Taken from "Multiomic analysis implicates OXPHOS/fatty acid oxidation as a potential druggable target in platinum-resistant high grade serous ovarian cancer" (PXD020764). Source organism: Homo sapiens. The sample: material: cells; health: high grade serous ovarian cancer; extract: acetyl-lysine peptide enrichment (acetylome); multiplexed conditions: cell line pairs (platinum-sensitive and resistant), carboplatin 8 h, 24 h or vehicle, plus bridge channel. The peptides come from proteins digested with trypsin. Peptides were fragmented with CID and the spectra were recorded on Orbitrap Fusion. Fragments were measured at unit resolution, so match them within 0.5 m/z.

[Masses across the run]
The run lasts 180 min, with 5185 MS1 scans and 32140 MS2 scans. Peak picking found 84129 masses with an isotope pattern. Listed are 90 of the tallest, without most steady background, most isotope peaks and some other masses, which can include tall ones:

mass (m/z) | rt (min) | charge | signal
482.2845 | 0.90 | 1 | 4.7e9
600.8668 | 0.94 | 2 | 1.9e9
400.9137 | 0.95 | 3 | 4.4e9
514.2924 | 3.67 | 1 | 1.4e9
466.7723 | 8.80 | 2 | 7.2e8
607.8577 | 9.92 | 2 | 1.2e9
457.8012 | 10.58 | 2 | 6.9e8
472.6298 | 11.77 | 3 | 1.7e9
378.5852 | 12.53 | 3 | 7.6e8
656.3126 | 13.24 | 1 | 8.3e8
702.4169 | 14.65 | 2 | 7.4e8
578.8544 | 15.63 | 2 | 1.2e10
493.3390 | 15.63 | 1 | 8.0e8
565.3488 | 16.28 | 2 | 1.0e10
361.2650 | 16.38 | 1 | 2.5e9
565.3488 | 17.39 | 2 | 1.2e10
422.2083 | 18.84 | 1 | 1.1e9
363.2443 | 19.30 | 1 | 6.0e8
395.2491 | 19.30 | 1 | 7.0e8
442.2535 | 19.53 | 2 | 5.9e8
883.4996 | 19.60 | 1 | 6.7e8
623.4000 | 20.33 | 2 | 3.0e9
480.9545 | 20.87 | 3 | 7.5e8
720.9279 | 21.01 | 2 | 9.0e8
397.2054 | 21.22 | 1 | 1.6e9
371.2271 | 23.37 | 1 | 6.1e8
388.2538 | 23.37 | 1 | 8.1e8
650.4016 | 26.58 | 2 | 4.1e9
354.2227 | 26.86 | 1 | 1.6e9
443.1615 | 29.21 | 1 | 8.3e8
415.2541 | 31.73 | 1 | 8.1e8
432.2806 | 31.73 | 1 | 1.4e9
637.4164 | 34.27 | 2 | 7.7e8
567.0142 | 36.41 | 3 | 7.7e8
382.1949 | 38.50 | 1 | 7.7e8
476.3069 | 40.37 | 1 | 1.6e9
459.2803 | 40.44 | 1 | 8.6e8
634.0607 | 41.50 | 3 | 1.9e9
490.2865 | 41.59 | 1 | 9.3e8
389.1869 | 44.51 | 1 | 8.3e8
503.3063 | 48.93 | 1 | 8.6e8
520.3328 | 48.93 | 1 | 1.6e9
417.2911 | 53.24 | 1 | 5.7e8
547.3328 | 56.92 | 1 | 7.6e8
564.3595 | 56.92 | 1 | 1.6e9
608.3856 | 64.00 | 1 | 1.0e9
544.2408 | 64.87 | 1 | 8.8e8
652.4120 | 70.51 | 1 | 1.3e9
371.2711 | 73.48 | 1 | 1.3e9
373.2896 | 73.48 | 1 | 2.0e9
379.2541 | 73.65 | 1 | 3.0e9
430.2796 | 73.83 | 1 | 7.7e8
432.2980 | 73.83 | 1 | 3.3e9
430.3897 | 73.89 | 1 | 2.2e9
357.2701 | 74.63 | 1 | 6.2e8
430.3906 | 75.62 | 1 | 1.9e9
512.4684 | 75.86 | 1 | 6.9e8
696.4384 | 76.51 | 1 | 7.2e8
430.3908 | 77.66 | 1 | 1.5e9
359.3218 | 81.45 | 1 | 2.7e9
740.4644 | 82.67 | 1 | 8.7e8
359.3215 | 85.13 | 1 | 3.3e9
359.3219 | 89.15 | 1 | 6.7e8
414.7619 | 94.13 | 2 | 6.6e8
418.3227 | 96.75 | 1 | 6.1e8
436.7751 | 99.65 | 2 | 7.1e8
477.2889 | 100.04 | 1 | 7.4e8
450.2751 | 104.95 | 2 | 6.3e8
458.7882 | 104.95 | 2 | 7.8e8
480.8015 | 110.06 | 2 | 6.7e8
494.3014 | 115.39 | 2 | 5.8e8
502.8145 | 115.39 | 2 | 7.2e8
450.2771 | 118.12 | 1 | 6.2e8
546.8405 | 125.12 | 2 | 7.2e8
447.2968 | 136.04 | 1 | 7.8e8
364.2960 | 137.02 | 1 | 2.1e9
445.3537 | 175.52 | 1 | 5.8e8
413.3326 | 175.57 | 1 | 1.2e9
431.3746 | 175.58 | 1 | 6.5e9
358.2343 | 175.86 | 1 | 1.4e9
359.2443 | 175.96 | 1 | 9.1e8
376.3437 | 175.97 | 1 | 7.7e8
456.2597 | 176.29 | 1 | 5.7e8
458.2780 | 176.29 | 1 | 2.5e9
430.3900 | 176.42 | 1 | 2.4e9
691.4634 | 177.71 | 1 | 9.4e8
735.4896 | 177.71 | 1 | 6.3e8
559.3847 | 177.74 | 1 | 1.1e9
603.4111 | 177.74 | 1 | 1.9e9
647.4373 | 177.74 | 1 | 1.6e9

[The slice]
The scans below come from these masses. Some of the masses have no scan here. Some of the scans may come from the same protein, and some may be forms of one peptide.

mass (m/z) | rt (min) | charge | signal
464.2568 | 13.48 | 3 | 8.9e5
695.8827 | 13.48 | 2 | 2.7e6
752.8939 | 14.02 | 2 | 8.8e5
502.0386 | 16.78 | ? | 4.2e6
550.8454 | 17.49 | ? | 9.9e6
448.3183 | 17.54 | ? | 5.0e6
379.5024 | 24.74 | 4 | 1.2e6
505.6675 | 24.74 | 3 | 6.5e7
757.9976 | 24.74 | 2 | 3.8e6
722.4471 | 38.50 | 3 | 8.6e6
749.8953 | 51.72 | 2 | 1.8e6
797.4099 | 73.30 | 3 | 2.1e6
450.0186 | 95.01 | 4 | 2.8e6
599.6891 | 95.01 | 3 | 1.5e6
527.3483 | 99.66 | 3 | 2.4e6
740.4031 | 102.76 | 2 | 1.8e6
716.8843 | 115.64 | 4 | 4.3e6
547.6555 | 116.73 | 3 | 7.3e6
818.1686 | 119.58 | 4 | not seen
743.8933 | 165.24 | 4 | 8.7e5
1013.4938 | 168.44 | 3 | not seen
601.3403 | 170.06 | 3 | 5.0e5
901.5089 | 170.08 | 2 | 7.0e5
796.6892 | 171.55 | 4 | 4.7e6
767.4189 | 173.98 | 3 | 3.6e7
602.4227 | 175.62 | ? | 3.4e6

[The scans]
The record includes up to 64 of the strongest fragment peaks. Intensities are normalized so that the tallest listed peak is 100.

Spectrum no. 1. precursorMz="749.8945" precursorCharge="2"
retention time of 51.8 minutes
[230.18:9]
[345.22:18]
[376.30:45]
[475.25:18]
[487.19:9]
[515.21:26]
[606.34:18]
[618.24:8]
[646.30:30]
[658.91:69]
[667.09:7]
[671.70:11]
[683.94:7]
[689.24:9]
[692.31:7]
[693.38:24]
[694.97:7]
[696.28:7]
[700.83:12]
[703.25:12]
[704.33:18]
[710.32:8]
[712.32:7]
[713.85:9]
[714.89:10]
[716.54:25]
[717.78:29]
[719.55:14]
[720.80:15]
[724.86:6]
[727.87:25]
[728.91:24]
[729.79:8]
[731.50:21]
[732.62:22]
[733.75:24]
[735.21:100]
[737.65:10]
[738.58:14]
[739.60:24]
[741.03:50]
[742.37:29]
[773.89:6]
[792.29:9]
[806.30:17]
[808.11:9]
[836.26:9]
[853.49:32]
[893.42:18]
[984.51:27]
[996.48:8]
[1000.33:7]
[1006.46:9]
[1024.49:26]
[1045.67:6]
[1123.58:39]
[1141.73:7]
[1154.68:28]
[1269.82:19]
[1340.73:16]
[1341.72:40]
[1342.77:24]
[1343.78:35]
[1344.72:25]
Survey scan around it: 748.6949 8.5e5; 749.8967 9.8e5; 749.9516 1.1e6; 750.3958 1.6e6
Peak labels: 376.30 (y1 +K[TMT6plex]), 475.25 (y2 +V), 606.34 (y3 +M), 693.38 (y4 +S), 853.49 (y5 +C[Carbamidomethyl]), 984.51 (y6 +M), 1154.68 (y7 +K[Acetyl]), 345.22 (b1 +[TMT6plex]-D), 515.21 (b2 +K[Acetyl]), 646.30 (b3 +M), 806.30 (b4 +C[Carbamidomethyl]), 893.42 (b5 +S), 1024.49 (b6 +M), 1123.58 (b7 +V), 1006.46 (b6-18), 487.19 (a2), 618.24 (a3), 996.48 (a6), 741.03 (prec-18(2+))
Rank 1: [TMT6plex]-DK[Acetyl]MC[Carbamidomethyl]SMVK[TMT6plex] (confidence 99%)
Protein: Small ribosomal subunit protein eS1 (RPS3A, P61247)

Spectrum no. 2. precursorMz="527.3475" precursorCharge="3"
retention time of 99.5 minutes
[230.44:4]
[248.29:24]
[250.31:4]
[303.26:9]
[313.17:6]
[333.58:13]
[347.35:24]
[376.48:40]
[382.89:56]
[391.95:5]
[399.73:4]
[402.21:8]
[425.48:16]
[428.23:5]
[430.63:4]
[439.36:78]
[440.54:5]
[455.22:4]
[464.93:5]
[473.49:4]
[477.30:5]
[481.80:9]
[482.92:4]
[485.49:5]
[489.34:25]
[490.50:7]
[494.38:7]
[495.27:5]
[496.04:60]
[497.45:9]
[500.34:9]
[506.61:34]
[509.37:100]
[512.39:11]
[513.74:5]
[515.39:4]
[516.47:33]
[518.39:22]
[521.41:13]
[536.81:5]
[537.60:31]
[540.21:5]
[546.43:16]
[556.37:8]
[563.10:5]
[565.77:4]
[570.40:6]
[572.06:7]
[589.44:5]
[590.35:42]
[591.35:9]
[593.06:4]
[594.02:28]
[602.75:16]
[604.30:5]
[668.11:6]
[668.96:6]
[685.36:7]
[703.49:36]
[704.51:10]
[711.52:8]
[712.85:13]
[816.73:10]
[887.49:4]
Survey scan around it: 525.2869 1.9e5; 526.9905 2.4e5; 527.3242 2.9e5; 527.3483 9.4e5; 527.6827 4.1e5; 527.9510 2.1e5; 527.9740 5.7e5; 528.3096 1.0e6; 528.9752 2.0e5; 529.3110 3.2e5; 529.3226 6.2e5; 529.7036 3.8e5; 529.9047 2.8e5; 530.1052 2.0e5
Peak labels: 376.48 (y1 +K[TMT6plex]), 489.34 (y2 +L), 590.35 (y3 +T), 703.49 (y4 +I), 816.73 (y5 +I), 887.49 (y6 +A), 556.37 (b3 +[TMT6plex]-VNI), 347.35 (b4(2+) +H), 382.89 (b5(2+) +A), 439.36 (b6(2+) +I), 496.04 (b7(2+) +I), 546.43 (b8(2+) +T), 602.75 (b9(2+) +L), 537.60 (b8-18(2+)), 594.02 (b9-18(2+)), 521.41 (prec-18(3+)), 490.50 (y2 iso1), 591.35 (y3 iso1), 704.51 (y4 iso1)
Rank 1: [TMT6plex]-VNIHAIITLK[TMT6plex] (confidence 99%)
Protein: Leucine-rich repeat-containing protein 40 (LRRC40, Q9H9A6)

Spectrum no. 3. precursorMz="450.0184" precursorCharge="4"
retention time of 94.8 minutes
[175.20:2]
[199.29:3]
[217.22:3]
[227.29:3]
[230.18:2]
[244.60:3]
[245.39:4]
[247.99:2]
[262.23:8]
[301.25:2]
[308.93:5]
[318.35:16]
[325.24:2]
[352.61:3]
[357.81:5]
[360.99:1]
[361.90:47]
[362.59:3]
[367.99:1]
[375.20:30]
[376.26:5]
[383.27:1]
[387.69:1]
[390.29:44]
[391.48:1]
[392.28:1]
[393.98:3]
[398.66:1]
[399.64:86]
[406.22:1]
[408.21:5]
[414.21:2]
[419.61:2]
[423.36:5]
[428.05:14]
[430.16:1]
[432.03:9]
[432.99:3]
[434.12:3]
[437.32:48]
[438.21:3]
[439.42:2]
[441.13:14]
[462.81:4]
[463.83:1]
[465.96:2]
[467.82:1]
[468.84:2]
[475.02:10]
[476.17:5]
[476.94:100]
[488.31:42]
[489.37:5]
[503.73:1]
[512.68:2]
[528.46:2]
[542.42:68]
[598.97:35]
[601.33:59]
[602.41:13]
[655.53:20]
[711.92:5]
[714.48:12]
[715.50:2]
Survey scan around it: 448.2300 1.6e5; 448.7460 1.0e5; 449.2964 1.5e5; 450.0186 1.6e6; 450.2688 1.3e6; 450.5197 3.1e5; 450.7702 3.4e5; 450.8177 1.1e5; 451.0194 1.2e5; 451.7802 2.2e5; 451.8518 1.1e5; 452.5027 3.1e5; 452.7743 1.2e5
Peak labels: 262.23 (y2 +SR), 375.20 (y3 +L), 488.31 (y4 +L), 601.33 (y5 +L), 301.25 (y5(2+)), 714.48 (y6 +L), 357.81 (y6(2+)), 423.36 (y7(2+) +M), 408.21 (b5(2+)), 476.94 (b6(2+) +H), 318.35 (b6(3+)), 542.42 (b7(2+) +M), 361.90 (b7(3+)), 598.97 (b8(2+) +L), 399.64 (b8(3+)), 655.53 (b9(2+) +L), 437.32 (b9(3+)), 711.92 (b10(2+) +L), 475.02 (b10(3+)), 376.26 (y3 iso1), 489.37 (y4 iso1), 602.41 (y5 iso1), 715.50 (y6 iso1)
Rank 1: [TMT6plex]-RGQPFHMLLLLSR (confidence 99%)
Protein: Protein-glutamine gamma-glutamyltransferase K (TGM1, P22735)

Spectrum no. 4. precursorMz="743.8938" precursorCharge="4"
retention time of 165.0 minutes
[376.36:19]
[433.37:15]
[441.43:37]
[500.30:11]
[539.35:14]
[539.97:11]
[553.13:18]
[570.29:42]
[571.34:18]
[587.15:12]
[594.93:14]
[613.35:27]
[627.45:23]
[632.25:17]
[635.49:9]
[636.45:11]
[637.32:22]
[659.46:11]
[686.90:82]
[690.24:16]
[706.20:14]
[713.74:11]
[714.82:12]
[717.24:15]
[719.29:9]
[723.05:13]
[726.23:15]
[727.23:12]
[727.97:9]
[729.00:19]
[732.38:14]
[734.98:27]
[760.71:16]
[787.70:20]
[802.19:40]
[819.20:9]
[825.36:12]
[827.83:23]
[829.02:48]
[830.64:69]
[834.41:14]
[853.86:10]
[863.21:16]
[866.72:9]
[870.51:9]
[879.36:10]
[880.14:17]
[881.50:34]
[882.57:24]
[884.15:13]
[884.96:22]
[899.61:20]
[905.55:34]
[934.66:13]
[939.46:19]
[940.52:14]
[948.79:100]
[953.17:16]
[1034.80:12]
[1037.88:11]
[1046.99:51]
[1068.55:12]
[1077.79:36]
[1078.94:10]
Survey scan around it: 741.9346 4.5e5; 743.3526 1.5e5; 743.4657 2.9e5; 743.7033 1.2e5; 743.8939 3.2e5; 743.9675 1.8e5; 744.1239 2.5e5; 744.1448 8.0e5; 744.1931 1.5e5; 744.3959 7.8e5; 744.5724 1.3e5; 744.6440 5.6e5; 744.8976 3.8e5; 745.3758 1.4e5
Peak labels: 500.30 (y4), 613.35 (y5 +I), 881.50 (y7 +HM), 441.43 (y7(2+)), 1077.79 (y9 +PV), 717.24 (y12(2+) +NLQ), 760.71 (y13(2+) +S), 829.02 (y14(2+) +H), 953.17 (y16(2+) +FT), 1034.80 (y17(2+) +Y), 632.25 (b3 +[TMT6plex]-IC[Carbamidomethyl]E), 834.41 (b5 +MA), 905.55 (b6 +A), 1068.55 (b7 +Y), 827.83 (b12(2+)), 948.79 (b14(2+) +LQ), 1046.99 (b16(2+) +PV), 882.57 (y7 iso1), 1078.94 (y9 iso1)
Rank 1: [TMT6plex]-IC[Carbamidomethyl]EMAAYFTHSNLQPVHMILVLR (confidence 99%)
Protein: Coatomer subunit alpha (COPA, P53621)

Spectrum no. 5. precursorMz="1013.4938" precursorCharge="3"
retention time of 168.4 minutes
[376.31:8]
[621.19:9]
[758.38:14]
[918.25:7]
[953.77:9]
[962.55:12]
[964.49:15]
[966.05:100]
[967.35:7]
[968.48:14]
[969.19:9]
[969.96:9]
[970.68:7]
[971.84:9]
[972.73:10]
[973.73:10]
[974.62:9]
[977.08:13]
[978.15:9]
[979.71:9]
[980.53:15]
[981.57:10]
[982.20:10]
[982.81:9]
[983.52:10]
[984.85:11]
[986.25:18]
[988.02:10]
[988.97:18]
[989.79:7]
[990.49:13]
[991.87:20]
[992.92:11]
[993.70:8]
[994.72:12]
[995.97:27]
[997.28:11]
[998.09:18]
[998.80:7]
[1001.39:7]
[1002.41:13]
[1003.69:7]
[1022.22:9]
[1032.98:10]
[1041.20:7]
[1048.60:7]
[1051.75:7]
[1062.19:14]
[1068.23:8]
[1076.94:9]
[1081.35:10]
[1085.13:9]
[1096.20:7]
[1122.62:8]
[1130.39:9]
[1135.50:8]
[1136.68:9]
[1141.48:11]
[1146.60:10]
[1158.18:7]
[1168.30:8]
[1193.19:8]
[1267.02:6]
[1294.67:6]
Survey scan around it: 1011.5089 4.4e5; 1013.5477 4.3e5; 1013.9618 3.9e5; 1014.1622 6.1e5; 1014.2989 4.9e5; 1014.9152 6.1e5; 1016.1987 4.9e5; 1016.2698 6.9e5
Peak labels: 376.31 (y1 +K[TMT6plex]), 621.19 (y3 +NM), 758.38 (y4 +H), 1002.41 (y6 +ML), 1130.39 (y7 +Q), 983.52 (b5), 1146.60 (b6 +Y), 1141.48 (b16(2+)), 1267.02 (b18(2+) +HN)
Rank 1: [TMT6plex]-DYC[Carbamidomethyl]WEYFLSSNTLQMLHNMK[TMT6plex] (confidence 90%)
Protein: ATP-dependent DNA/RNA helicase DHX36 (DHX36, Q9H2U1)

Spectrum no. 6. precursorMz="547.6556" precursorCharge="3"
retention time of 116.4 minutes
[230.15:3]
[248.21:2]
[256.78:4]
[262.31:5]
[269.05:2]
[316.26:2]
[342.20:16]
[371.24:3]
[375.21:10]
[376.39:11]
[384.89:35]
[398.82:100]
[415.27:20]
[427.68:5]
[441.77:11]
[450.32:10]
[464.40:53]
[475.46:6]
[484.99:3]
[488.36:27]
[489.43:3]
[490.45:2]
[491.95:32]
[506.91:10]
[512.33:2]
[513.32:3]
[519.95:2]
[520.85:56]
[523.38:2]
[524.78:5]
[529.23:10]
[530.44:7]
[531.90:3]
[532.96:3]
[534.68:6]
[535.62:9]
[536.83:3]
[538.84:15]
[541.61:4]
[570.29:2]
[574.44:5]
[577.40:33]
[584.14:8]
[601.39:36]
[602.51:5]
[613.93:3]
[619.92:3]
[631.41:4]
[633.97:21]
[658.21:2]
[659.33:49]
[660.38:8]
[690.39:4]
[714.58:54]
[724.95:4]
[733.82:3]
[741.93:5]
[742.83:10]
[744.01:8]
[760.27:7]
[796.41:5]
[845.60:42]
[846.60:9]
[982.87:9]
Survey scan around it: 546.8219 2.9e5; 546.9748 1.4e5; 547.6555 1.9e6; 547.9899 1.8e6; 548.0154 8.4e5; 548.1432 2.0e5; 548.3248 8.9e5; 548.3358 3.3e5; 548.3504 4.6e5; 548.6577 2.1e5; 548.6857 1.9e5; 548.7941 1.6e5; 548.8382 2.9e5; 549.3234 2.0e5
Against scan 3, this peptide measures about 156.10 Da lighter. Recurring here: scan 3's y2, y3, y4, y5 and y6. Moved by the same mass, divided by the ion's charge: scan 3's b6(2+) to 398.82 (b5(2+) here), b7(2+) to 464.40 (b6(2+) here), b8(2+) to 520.85 (b7(2+) here), b9(2+) to 577.40 (b8(2+) here), b10(2+) to 633.97 (b9(2+) here).
Peak labels: 262.31 (y2 +SR), 375.21 (y3 +L), 488.36 (y4 +L), 601.39 (y5 +L), 714.58 (y6 +L), 845.60 (y7 +M), 491.95 (y8(2+) +H), 613.93 (y10(2+) +PF), 415.27 (b2 +[TMT6plex]-GQ), 512.33 (b3 +P), 659.33 (b4 +F), 796.41 (b5 +H), 398.82 (b5(2+)), 464.40 (b6(2+) +M), 520.85 (b7(2+) +L), 577.40 (b8(2+) +L), 633.97 (b9(2+) +L), 690.39 (b10(2+) +L), 631.41 (a4), 489.43 (y4 iso1), 602.51 (y5 iso1), 660.38 (b4 iso1), 846.60 (y7 iso1)
Rank 1: [TMT6plex]-GQPFHMLLLLSR (confidence 99%)
Protein: Protein-glutamine gamma-glutamyltransferase K (TGM1, P22735)

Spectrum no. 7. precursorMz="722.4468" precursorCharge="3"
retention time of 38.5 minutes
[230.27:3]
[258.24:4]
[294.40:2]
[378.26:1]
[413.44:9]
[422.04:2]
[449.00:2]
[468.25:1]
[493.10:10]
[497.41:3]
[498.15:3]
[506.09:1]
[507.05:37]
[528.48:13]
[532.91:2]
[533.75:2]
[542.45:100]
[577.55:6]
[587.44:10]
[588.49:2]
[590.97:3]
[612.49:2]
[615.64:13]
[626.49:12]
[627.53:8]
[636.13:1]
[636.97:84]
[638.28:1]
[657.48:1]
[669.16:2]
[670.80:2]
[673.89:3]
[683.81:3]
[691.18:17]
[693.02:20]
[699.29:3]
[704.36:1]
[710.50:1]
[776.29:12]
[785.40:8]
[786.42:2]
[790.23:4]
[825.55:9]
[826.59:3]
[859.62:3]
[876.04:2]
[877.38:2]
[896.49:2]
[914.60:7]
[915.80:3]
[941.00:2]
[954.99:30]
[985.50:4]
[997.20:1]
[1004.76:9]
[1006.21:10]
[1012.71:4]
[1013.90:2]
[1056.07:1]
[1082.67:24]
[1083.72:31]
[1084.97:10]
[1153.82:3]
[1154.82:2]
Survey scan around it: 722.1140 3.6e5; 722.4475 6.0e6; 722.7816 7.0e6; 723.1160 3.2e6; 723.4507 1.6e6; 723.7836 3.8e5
Peak labels: nothing assigned
Rank 1: none found

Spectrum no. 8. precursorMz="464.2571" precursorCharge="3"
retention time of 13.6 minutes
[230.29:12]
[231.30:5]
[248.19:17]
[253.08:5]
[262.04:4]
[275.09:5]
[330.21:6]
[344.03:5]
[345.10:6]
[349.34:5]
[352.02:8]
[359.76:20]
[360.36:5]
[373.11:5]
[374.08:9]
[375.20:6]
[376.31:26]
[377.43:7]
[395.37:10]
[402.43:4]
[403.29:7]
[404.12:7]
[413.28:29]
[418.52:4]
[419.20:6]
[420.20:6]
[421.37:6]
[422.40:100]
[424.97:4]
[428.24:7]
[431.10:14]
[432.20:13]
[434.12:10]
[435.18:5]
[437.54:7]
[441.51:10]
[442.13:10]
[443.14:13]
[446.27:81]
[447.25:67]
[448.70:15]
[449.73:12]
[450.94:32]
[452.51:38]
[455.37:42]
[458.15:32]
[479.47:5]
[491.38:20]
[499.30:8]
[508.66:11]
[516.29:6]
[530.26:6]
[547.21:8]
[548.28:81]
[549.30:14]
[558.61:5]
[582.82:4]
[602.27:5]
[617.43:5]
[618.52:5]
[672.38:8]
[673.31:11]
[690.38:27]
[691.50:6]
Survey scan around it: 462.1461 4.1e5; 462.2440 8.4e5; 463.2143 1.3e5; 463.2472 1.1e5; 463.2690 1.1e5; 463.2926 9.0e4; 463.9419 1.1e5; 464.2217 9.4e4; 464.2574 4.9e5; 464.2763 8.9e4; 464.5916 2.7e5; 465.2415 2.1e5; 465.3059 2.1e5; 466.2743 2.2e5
Peak labels: 376.31 (y1 +K[TMT6plex]), 491.38 (y2 +D), 548.28 (y3 +G), 359.76 (y4(2+) +K[Acetyl]), 395.37 (y5(2+) +A), 452.51 (y6(2+) +D), 602.27 (b4), 673.31 (b5 +A), 422.40 (b6(2+) +K[Acetyl]), 450.94 (b7(2+) +G), 508.66 (b8(2+) +D), 499.30 (b8-18(2+)), 377.43 (y1 iso1), 549.30 (y3 iso1)
Rank 1: [TMT6plex]-AEGDAK[Acetyl]GDK[TMT6plex] (confidence 95%)
Protein: Non-histone chromosomal protein HMG-17 (HMGN2, P05204)

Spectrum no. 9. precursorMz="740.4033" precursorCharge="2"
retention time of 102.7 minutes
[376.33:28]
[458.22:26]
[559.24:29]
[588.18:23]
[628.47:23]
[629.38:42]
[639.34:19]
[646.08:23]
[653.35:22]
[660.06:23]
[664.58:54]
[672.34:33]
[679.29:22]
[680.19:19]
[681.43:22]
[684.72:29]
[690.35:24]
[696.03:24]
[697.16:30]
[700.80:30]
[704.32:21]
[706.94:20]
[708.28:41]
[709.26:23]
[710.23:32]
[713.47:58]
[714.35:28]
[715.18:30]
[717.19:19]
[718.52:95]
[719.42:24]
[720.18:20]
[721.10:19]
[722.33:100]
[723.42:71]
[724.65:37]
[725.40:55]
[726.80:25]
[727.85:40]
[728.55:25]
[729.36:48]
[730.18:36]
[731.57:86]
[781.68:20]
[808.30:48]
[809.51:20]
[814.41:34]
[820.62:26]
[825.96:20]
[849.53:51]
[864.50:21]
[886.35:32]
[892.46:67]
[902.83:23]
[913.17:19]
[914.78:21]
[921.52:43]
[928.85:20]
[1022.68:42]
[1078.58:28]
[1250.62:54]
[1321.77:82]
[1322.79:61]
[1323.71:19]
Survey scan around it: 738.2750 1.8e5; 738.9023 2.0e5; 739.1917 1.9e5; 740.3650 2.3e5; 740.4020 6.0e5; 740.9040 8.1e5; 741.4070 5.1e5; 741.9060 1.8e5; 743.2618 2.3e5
Peak labels: 588.18 (y4), 376.33 (y5(2+) +Y), 808.30 (y6 +G), 921.52 (y7 +L), 1022.68 (y8 +T), 458.22 (b2 +[TMT6plex]-PM), 559.24 (b3 +T), 672.34 (b4 +L), 729.36 (b5 +G), 892.46 (b6 +Y), 1078.58 (b7 +W), 864.50 (a6), 731.57 (prec-18(2+))
Rank 1: [TMT6plex]-PMTLGYWNIR (confidence 99%)
Protein: Glutathione S-transferase Mu 2 (GSTM2, P28161)

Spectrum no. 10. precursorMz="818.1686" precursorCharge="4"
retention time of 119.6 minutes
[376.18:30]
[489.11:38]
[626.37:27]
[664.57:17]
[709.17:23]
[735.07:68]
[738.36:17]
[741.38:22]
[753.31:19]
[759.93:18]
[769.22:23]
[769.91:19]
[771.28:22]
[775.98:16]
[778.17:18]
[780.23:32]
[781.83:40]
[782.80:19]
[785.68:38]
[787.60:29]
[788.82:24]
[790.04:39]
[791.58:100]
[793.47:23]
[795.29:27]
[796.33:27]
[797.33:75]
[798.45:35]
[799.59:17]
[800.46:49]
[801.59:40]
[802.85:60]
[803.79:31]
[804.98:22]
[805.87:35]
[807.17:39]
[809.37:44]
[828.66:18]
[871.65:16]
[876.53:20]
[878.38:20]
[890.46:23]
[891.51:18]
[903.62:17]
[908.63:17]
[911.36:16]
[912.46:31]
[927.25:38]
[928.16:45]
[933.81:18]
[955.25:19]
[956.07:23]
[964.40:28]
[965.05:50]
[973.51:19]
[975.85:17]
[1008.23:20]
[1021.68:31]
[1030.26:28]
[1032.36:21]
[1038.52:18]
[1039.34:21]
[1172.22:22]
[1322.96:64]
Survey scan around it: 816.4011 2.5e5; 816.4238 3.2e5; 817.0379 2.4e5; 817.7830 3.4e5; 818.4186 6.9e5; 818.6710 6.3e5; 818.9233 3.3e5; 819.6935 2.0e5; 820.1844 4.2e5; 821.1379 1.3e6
Peak labels: 376.18 (y1 +K[TMT6plex]), 489.11 (y2 +L), 626.37 (y3 +H), 741.38 (y4 +D), 927.25 (y5 +W), 778.17 (y18(3+)), 735.07 (b12(2+)), 878.38 (b14(2+) +WT), 964.40 (b16(2+) +GD), 1021.68 (b17(2+) +N), 1172.22 (b20(2+) +TAE), 1322.96 (b22(2+) +WD), 1039.34 (y6-17), 955.25 (b16-18(2+))
Rank 1: [TMT6plex]-AFFAGSQRFGAVWTGDNTAEWDHLK[TMT6plex] (confidence 90%)
Protein: Neutral alpha-glucosidase AB (GANAB, Q14697)

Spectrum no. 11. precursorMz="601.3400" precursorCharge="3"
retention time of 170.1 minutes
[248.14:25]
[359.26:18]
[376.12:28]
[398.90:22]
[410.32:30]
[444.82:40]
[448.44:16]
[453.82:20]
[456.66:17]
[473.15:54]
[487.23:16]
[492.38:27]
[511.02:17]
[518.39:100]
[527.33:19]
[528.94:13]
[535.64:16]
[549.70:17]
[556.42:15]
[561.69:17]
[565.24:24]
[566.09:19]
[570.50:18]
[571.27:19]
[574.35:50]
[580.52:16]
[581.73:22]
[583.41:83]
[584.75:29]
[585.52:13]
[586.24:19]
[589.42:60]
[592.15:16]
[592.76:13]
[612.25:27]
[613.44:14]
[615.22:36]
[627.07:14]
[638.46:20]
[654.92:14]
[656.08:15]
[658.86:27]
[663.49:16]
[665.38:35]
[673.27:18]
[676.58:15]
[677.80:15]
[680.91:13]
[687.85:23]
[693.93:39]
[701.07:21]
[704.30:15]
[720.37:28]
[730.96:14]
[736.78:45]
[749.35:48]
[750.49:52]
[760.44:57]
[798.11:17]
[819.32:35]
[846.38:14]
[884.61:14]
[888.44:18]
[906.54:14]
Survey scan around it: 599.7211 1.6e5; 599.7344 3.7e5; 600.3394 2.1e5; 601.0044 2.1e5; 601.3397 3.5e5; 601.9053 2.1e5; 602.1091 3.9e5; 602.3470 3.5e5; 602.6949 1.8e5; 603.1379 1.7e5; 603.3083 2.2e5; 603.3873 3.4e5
Peak labels: 473.15 (y4), 749.35 (y6 +FE), 492.38 (y8(2+) +SF), 736.78 (y12(2+)), 720.37 (b4), 819.32 (b5 +V), 906.54 (b6 +S), 453.82 (b6(2+)), 527.33 (b7(2+) +F), 665.38 (b9(2+) +FE), 693.93 (b10(2+) +G), 750.49 (b11(2+) +L), 444.82 (b6-18(2+)), 518.39 (b7-18(2+))
Rank 1: [TMT6plex]-TIYLVSFFEGLQR (confidence 99%)
Protein: Intermembrane lipid transfer protein VPS13A (VPS13A, Q96RL7)

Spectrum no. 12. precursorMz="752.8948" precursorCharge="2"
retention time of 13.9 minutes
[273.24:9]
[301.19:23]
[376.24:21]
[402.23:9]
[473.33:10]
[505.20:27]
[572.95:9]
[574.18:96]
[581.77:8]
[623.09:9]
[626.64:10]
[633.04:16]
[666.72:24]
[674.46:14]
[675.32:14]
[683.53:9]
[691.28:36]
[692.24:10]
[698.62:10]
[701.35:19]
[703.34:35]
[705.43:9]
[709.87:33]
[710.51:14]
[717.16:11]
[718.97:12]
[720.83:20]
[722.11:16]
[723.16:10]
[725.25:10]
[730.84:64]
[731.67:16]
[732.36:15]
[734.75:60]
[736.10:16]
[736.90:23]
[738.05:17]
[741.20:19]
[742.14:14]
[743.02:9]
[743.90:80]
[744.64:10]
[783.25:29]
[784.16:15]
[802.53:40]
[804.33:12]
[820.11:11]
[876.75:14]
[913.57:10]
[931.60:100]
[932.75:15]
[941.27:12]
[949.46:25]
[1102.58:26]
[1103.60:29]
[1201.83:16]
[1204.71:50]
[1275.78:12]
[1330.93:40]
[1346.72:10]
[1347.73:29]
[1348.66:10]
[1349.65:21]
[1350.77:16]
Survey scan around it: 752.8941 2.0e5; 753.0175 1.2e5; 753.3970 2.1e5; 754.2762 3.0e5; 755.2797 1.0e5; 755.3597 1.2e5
Peak labels: 701.35 (y6), 802.53 (y7 +T), 931.60 (y8 +E), 1103.60 (y10 +GD), 1204.71 (y11 +T), 301.19 (b1 +[TMT6plex]-A), 402.23 (b2 +T), 574.18 (b4 +GD), 703.34 (b5 +E), 804.33 (b6 +T), 1102.58 (b9 +GAK[Acetyl]), 1201.83 (b10 +V), 1330.93 (b11 +E), 913.57 (y8-18), 273.24 (a1), 743.90 (prec-18(2+)), 932.75 (y8 iso1)
Rank 1: [TMT6plex]-ATGDETGAK[Acetyl]VER (confidence 99%)
Protein: Small ribosomal subunit protein eS1 (RPS3A, P61247)

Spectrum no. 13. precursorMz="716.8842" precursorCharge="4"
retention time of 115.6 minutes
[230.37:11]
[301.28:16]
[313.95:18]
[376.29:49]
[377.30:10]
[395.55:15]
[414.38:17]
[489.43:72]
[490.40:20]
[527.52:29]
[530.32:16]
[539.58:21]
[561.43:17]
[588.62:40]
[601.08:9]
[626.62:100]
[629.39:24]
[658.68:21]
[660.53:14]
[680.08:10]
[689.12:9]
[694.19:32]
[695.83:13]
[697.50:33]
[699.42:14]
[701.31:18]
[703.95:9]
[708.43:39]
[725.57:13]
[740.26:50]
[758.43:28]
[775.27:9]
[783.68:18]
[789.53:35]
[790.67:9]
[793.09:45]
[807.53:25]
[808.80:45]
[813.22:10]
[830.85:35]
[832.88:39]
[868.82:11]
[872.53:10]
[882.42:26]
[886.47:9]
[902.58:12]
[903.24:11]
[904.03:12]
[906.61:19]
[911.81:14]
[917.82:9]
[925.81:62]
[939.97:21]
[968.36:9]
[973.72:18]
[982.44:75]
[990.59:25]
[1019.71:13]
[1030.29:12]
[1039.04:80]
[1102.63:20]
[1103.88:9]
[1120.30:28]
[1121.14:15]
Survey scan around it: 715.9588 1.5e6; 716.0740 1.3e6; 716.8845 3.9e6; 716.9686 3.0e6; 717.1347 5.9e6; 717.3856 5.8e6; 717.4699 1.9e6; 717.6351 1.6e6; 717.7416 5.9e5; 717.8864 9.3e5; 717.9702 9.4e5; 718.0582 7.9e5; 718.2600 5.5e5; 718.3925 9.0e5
Peak labels: 376.29 (y1 +K[TMT6plex]), 489.43 (y2 +L), 313.95 (y3(2+) +H), 789.53 (y4 +Y), 902.58 (y5 +I), 740.26 (y9(2+)), 808.80 (y10(2+) +H), 588.62 (y11(3+) +F), 530.32 (b3 +[TMT6plex]-SVN), 629.39 (b4 +V), 758.43 (b5 +E), 886.47 (b6 +Q), 1102.63 (b8 +TD), 694.19 (b10(2+) +FH), 832.88 (b12(2+) +YN), 925.81 (b13(2+) +W), 982.44 (b14(2+) +L), 1120.30 (b16(2+) +IY), 793.09 (b17(3+) +H), 830.85 (b18(3+) +L), 626.62 (y3 or y12(3+)), 377.30 (y1 iso1), 490.40 (y2 iso1), 790.67 (y4 iso1)
Rank 1: [TMT6plex]-SVNVEQTDFHYNWLIYHLK[TMT6plex] (confidence 99%)
Protein: ATP-dependent DNA/RNA helicase DHX36 (DHX36, Q9H2U1)

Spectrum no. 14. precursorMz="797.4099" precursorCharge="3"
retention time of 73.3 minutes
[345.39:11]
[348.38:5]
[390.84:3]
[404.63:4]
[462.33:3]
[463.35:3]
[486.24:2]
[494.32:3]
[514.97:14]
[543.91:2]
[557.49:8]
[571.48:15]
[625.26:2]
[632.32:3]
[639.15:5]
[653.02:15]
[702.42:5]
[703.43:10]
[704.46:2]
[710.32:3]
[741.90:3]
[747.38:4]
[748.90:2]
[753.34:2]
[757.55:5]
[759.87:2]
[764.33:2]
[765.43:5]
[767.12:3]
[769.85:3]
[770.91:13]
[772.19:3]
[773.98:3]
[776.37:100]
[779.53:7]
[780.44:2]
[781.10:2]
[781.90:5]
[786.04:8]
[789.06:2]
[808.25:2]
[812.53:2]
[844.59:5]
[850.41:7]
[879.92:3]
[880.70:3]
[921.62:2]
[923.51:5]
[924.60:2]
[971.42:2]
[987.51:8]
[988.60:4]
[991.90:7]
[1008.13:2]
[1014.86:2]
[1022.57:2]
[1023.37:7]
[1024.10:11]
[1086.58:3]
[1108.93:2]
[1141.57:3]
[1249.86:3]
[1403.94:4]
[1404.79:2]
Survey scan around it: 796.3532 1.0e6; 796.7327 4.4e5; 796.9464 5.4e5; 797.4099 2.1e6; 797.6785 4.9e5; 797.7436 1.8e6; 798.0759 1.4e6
Peak labels: 632.32 (y6), 703.43 (y7 +A), 850.41 (y8 +M[Oxidation]), 987.51 (y9 +H), 494.32 (y9(2+)), 1086.58 (y10 +V), 543.91 (y10(2+)), 710.32 (y13(2+) +GLY), 348.38 (b4(2+)), 514.97 (b7(2+) +IYG), 1141.57 (b8 +L), 571.48 (b8(2+)), 653.02 (b9(2+) +Y), 1403.94 (b10 +V), 770.91 (b11(2+) +H), 844.59 (b12(2+) +M[Oxidation]), 879.92 (b13(2+) +A), 345.39 (y3 or b1), 704.46 (y7 iso1), 988.60 (y9 iso1), 1404.79 (b10 iso1)
Rank 1: [TMT6plex]-DVHNIYGLYVHM[Oxidation]ATADGLR (confidence 99%)
Protein: Neutral alpha-glucosidase AB (GANAB, Q14697)

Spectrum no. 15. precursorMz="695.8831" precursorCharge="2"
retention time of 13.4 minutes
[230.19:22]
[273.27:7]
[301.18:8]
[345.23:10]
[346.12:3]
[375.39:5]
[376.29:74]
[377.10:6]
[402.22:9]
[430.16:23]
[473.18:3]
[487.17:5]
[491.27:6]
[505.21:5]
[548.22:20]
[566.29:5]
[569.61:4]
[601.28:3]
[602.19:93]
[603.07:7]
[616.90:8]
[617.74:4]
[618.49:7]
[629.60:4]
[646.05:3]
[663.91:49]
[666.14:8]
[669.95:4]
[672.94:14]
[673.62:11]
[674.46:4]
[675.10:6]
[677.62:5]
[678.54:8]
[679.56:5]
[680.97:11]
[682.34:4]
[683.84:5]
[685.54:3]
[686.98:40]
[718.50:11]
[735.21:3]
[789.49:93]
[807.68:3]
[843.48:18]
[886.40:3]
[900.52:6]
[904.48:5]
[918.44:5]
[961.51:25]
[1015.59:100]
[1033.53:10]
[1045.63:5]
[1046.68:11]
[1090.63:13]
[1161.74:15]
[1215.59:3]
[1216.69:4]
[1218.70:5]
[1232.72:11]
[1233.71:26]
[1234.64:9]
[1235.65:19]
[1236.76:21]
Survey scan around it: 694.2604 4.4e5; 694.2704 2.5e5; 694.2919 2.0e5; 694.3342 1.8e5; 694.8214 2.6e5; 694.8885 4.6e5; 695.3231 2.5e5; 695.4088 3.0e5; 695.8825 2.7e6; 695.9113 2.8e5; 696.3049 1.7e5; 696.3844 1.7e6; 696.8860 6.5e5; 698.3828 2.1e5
The same neutral mass as scan 8, at another charge and at about the same time. The peaks in common include that scan's b4, y1, y2 and y3.
Peak labels: 376.29 (y1 +K[TMT6plex]), 491.27 (y2 +D), 548.22 (y3 +G), 718.50 (y4 +K[Acetyl]), 789.49 (y5 +A), 904.48 (y6 +D), 961.51 (y7 +G), 1090.63 (y8 +E), 301.18 (b1 +[TMT6plex]-A), 430.16 (b2 +E), 487.17 (b3 +G), 602.19 (b4 +D), 843.48 (b6 +AK[Acetyl]), 900.52 (b7 +G), 1015.59 (b8 +D), 886.40 (y6-18), 273.27 (a1), 402.22 (a2), 686.98 (prec-18(2+)), 377.10 (y1 iso1), 603.07 (b4 iso1)
Rank 1: [TMT6plex]-AEGDAK[Acetyl]GDK[TMT6plex] (confidence 99%)
Protein: Non-histone chromosomal protein HMG-17 (HMGN2, P05204)

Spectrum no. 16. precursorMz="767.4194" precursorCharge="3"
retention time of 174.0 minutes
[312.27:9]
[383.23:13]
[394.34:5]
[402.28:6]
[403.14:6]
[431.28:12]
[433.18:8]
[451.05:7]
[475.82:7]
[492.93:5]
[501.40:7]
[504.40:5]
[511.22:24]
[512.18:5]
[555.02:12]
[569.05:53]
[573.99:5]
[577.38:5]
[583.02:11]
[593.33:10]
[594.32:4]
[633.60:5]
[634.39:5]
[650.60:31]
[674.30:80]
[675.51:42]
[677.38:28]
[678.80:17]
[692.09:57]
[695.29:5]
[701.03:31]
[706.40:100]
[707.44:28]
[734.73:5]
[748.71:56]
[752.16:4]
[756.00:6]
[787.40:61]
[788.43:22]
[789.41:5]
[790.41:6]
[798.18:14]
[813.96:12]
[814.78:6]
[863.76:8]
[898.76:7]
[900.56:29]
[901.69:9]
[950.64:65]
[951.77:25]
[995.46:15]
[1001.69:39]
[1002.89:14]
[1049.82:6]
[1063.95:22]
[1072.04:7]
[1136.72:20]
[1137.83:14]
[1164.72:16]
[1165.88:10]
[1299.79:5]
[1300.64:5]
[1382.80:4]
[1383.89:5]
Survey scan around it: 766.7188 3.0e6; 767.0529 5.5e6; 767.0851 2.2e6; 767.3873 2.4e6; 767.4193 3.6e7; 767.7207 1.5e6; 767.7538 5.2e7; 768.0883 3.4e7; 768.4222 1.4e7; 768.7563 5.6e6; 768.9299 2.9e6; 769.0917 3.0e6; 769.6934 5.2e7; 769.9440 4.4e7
Peak labels: 312.27 (y2 +HR), 383.23 (y3 +A), 511.22 (y4 +Q), 674.30 (y5 +Y), 787.40 (y6 +L), 394.34 (y6(2+)), 900.56 (y7 +L), 1001.69 (y8 +T), 501.40 (y8(2+)), 1164.72 (y9 +Y), 583.02 (y9(2+)), 798.18 (y12(2+) +PFW), 593.33 (b3 +[TMT6plex]-YSL), 706.40 (b4 +L), 950.64 (b6 +PF), 1136.72 (b7 +W), 569.05 (b7(2+)), 1299.79 (b8 +Y), 650.60 (b8(2+)), 701.03 (b9(2+) +T), 813.96 (b11(2+) +LL), 995.46 (b14(2+) +YQA), 1063.95 (b15(2+) +H), 573.99 (y9-18(2+)), 1382.80 (b9-18), 692.09 (b9-18(2+)), 748.71 (b10-18(2+)), 512.18 (y4 iso1), 594.32 (b3 iso1), 707.44 (b4 iso1), 788.43 (y6 iso1), 901.69 (y7 iso1), 951.77 (b6 iso1), 1002.89 (y8 iso1), 1137.83 (b7 iso1), 1165.88 (y9 iso1), 1300.64 (b8 iso1)
Rank 1: [TMT6plex]-YSLLPFWYTLLYQAHR (confidence 99%)
Protein: Neutral alpha-glucosidase AB (GANAB, Q14697)

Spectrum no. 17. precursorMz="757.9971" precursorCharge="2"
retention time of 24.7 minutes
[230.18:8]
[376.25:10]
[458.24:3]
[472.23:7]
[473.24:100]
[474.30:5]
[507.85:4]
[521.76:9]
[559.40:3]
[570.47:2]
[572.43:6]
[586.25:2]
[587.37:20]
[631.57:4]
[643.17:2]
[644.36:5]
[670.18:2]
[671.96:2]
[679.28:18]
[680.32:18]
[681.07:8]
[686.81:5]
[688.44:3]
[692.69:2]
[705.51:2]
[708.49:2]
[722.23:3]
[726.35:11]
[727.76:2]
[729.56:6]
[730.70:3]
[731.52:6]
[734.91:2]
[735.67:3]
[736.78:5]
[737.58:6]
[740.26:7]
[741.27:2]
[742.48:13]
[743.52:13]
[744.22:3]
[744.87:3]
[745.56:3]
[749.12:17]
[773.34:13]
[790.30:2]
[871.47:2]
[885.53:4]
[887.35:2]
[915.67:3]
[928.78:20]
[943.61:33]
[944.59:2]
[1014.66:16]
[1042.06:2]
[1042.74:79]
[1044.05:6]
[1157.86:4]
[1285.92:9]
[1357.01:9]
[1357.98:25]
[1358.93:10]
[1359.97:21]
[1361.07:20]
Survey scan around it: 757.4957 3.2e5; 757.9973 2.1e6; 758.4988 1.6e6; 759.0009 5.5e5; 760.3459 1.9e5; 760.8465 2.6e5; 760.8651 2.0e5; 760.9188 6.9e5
Peak labels: 376.25 (y1 +K[TMT6plex]), 473.24 (y2 +P), 572.43 (y3 +V), 742.48 (y4 +K[Acetyl]), 871.47 (y5 +E), 928.78 (y6 +G), 587.37 (b1 +[TMT6plex]-K[TMT6plex]), 644.36 (b2 +G), 773.34 (b3 +E), 943.61 (b4 +K[Acetyl]), 1042.74 (b5 +V), 521.76 (b5(2+)), 559.40 (a1), 745.56 (a3), 915.67 (a4), 1014.66 (a5), 749.12 (prec-18(2+)), 474.30 (y2 iso1), 944.59 (b4 iso1)
Rank 1: [TMT6plex]-K[TMT6plex]GEK[Acetyl]VPK[TMT6plex] (confidence 99%)
Protein: Non-histone chromosomal protein HMG-17 (HMGN2, P05204)

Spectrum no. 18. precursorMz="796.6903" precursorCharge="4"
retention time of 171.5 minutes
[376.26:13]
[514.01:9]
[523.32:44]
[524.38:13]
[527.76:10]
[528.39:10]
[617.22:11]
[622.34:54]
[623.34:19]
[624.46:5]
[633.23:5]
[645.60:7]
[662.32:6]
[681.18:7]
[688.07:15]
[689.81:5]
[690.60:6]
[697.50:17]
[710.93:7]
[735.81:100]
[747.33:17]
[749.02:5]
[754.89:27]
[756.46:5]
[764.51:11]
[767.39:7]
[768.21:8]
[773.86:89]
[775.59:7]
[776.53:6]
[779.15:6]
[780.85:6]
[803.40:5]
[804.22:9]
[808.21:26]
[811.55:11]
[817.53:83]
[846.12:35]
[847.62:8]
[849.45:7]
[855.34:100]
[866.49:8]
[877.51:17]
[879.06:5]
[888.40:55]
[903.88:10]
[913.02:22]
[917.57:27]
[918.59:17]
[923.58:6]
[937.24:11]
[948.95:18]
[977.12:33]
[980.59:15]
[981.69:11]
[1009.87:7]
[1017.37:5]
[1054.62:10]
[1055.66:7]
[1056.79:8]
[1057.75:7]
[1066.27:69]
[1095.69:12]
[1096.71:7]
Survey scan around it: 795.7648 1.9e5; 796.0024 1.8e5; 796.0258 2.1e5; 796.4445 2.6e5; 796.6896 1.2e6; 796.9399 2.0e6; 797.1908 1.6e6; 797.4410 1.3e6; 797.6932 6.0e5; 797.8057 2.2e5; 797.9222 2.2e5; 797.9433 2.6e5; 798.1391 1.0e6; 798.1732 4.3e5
Peak labels: 376.26 (y1 +K[TMT6plex]), 523.32 (y2 +F), 622.34 (y3 +V), 866.49 (y5 +MI), 923.58 (y6 +G), 980.59 (y7 +G), 1095.69 (y8 +D), 662.32 (b3 +[TMT6plex]-FWV), 775.59 (b4 +L), 917.57 (b6 +AA), 1054.62 (b7 +H), 527.76 (b7(2+)), 735.81 (b18(3+)), 524.38 (y2 iso1), 623.34 (y3 iso1), 918.59 (b6 iso1), 981.69 (y7 iso1), 1055.66 (b7 iso1), 1096.71 (y8 iso1)
Rank 1: [TMT6plex]-FWVLAAHPNLNLFAAGHDGGMIVFK[TMT6plex] (confidence 99%)
Protein: Coatomer subunit alpha (COPA, P53621)

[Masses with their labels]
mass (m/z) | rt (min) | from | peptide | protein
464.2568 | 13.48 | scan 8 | [TMT6plex]-AEGDAK[Acetyl]GDK[TMT6plex] | HMGN2
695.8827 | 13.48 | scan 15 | [TMT6plex]-AEGDAK[Acetyl]GDK[TMT6plex] | HMGN2
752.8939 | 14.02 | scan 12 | [TMT6plex]-ATGDETGAK[Acetyl]VER | RPS3A
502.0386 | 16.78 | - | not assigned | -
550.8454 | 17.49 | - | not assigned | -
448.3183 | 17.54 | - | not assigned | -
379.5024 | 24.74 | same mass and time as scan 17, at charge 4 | [TMT6plex]-K[TMT6plex]GEK[Acetyl]VPK[TMT6plex] | HMGN2
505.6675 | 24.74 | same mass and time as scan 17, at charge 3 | [TMT6plex]-K[TMT6plex]GEK[Acetyl]VPK[TMT6plex] | HMGN2
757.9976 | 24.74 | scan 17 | [TMT6plex]-K[TMT6plex]GEK[Acetyl]VPK[TMT6plex] | HMGN2
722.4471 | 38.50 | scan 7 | not assigned | -
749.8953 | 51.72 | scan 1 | [TMT6plex]-DK[Acetyl]MC[Carbamidomethyl]SMVK[TMT6plex] | RPS3A
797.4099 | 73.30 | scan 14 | [TMT6plex]-DVHNIYGLYVHM[Oxidation]ATADGLR | GANAB
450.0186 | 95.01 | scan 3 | [TMT6plex]-RGQPFHMLLLLSR | TGM1
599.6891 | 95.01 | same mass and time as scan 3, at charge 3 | [TMT6plex]-RGQPFHMLLLLSR | TGM1
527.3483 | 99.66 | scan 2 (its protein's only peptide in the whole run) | [TMT6plex]-VNIHAIITLK[TMT6plex] | LRRC40 (rests on one peptide)
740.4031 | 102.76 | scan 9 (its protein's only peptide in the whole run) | [TMT6plex]-PMTLGYWNIR | GSTM2 (rests on one peptide)
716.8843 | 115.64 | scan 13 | [TMT6plex]-SVNVEQTDFHYNWLIYHLK[TMT6plex] | DHX36
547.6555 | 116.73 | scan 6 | [TMT6plex]-GQPFHMLLLLSR | TGM1
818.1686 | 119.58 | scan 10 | [TMT6plex]-AFFAGSQRFGAVWTGDNTAEWDHLK[TMT6plex] | GANAB
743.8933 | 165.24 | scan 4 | [TMT6plex]-IC[Carbamidomethyl]EMAAYFTHSNLQPVHMILVLR | COPA
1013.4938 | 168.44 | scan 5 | [TMT6plex]-DYC[Carbamidomethyl]WEYFLSSNTLQMLHNMK[TMT6plex] | DHX36
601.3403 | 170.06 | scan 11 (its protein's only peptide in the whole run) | [TMT6plex]-TIYLVSFFEGLQR | VPS13A (rests on one peptide)
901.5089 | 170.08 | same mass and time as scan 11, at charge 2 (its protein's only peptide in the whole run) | [TMT6plex]-TIYLVSFFEGLQR | VPS13A (rests on one peptide)
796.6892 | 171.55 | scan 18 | [TMT6plex]-FWVLAAHPNLNLFAAGHDGGMIVFK[TMT6plex] | COPA
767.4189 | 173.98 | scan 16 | [TMT6plex]-YSLLPFWYTLLYQAHR | GANAB
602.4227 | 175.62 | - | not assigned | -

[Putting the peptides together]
- Scans 1 and 12: 2 peptides of Small ribosomal subunit protein eS1 (RPS3A, P61247). These scans cover residues 108-115 and 241-252 of its 264 residues.
- Scans 3 and 6: 2 peptides of Protein-glutamine gamma-glutamyltransferase K (TGM1, P22735). These scans cover residues 143-155 of its 817 residues.
- Scans 4 and 18: 2 peptides of Coatomer subunit alpha (COPA, P53621). These scans cover residues 294-318 and 1084-1106 of its 1224 residues.
- Scans 5 and 13: 2 peptides of ATP-dependent DNA/RNA helicase DHX36 (DHX36, Q9H2U1). These scans cover residues 779-798 and 873-891 of its 1008 residues.
- Scans 8, 15 and 17: 2 peptides of Non-histone chromosomal protein HMG-17 (HMGN2, P05204). These scans cover residues 6-14 and 48-54 of its 90 residues.
- Scans 10, 14 and 16: 3 peptides of Neutral alpha-glucosidase AB (GANAB, Q14697). These scans cover residues 570-588, 603-627 and 705-720 of its 944 residues.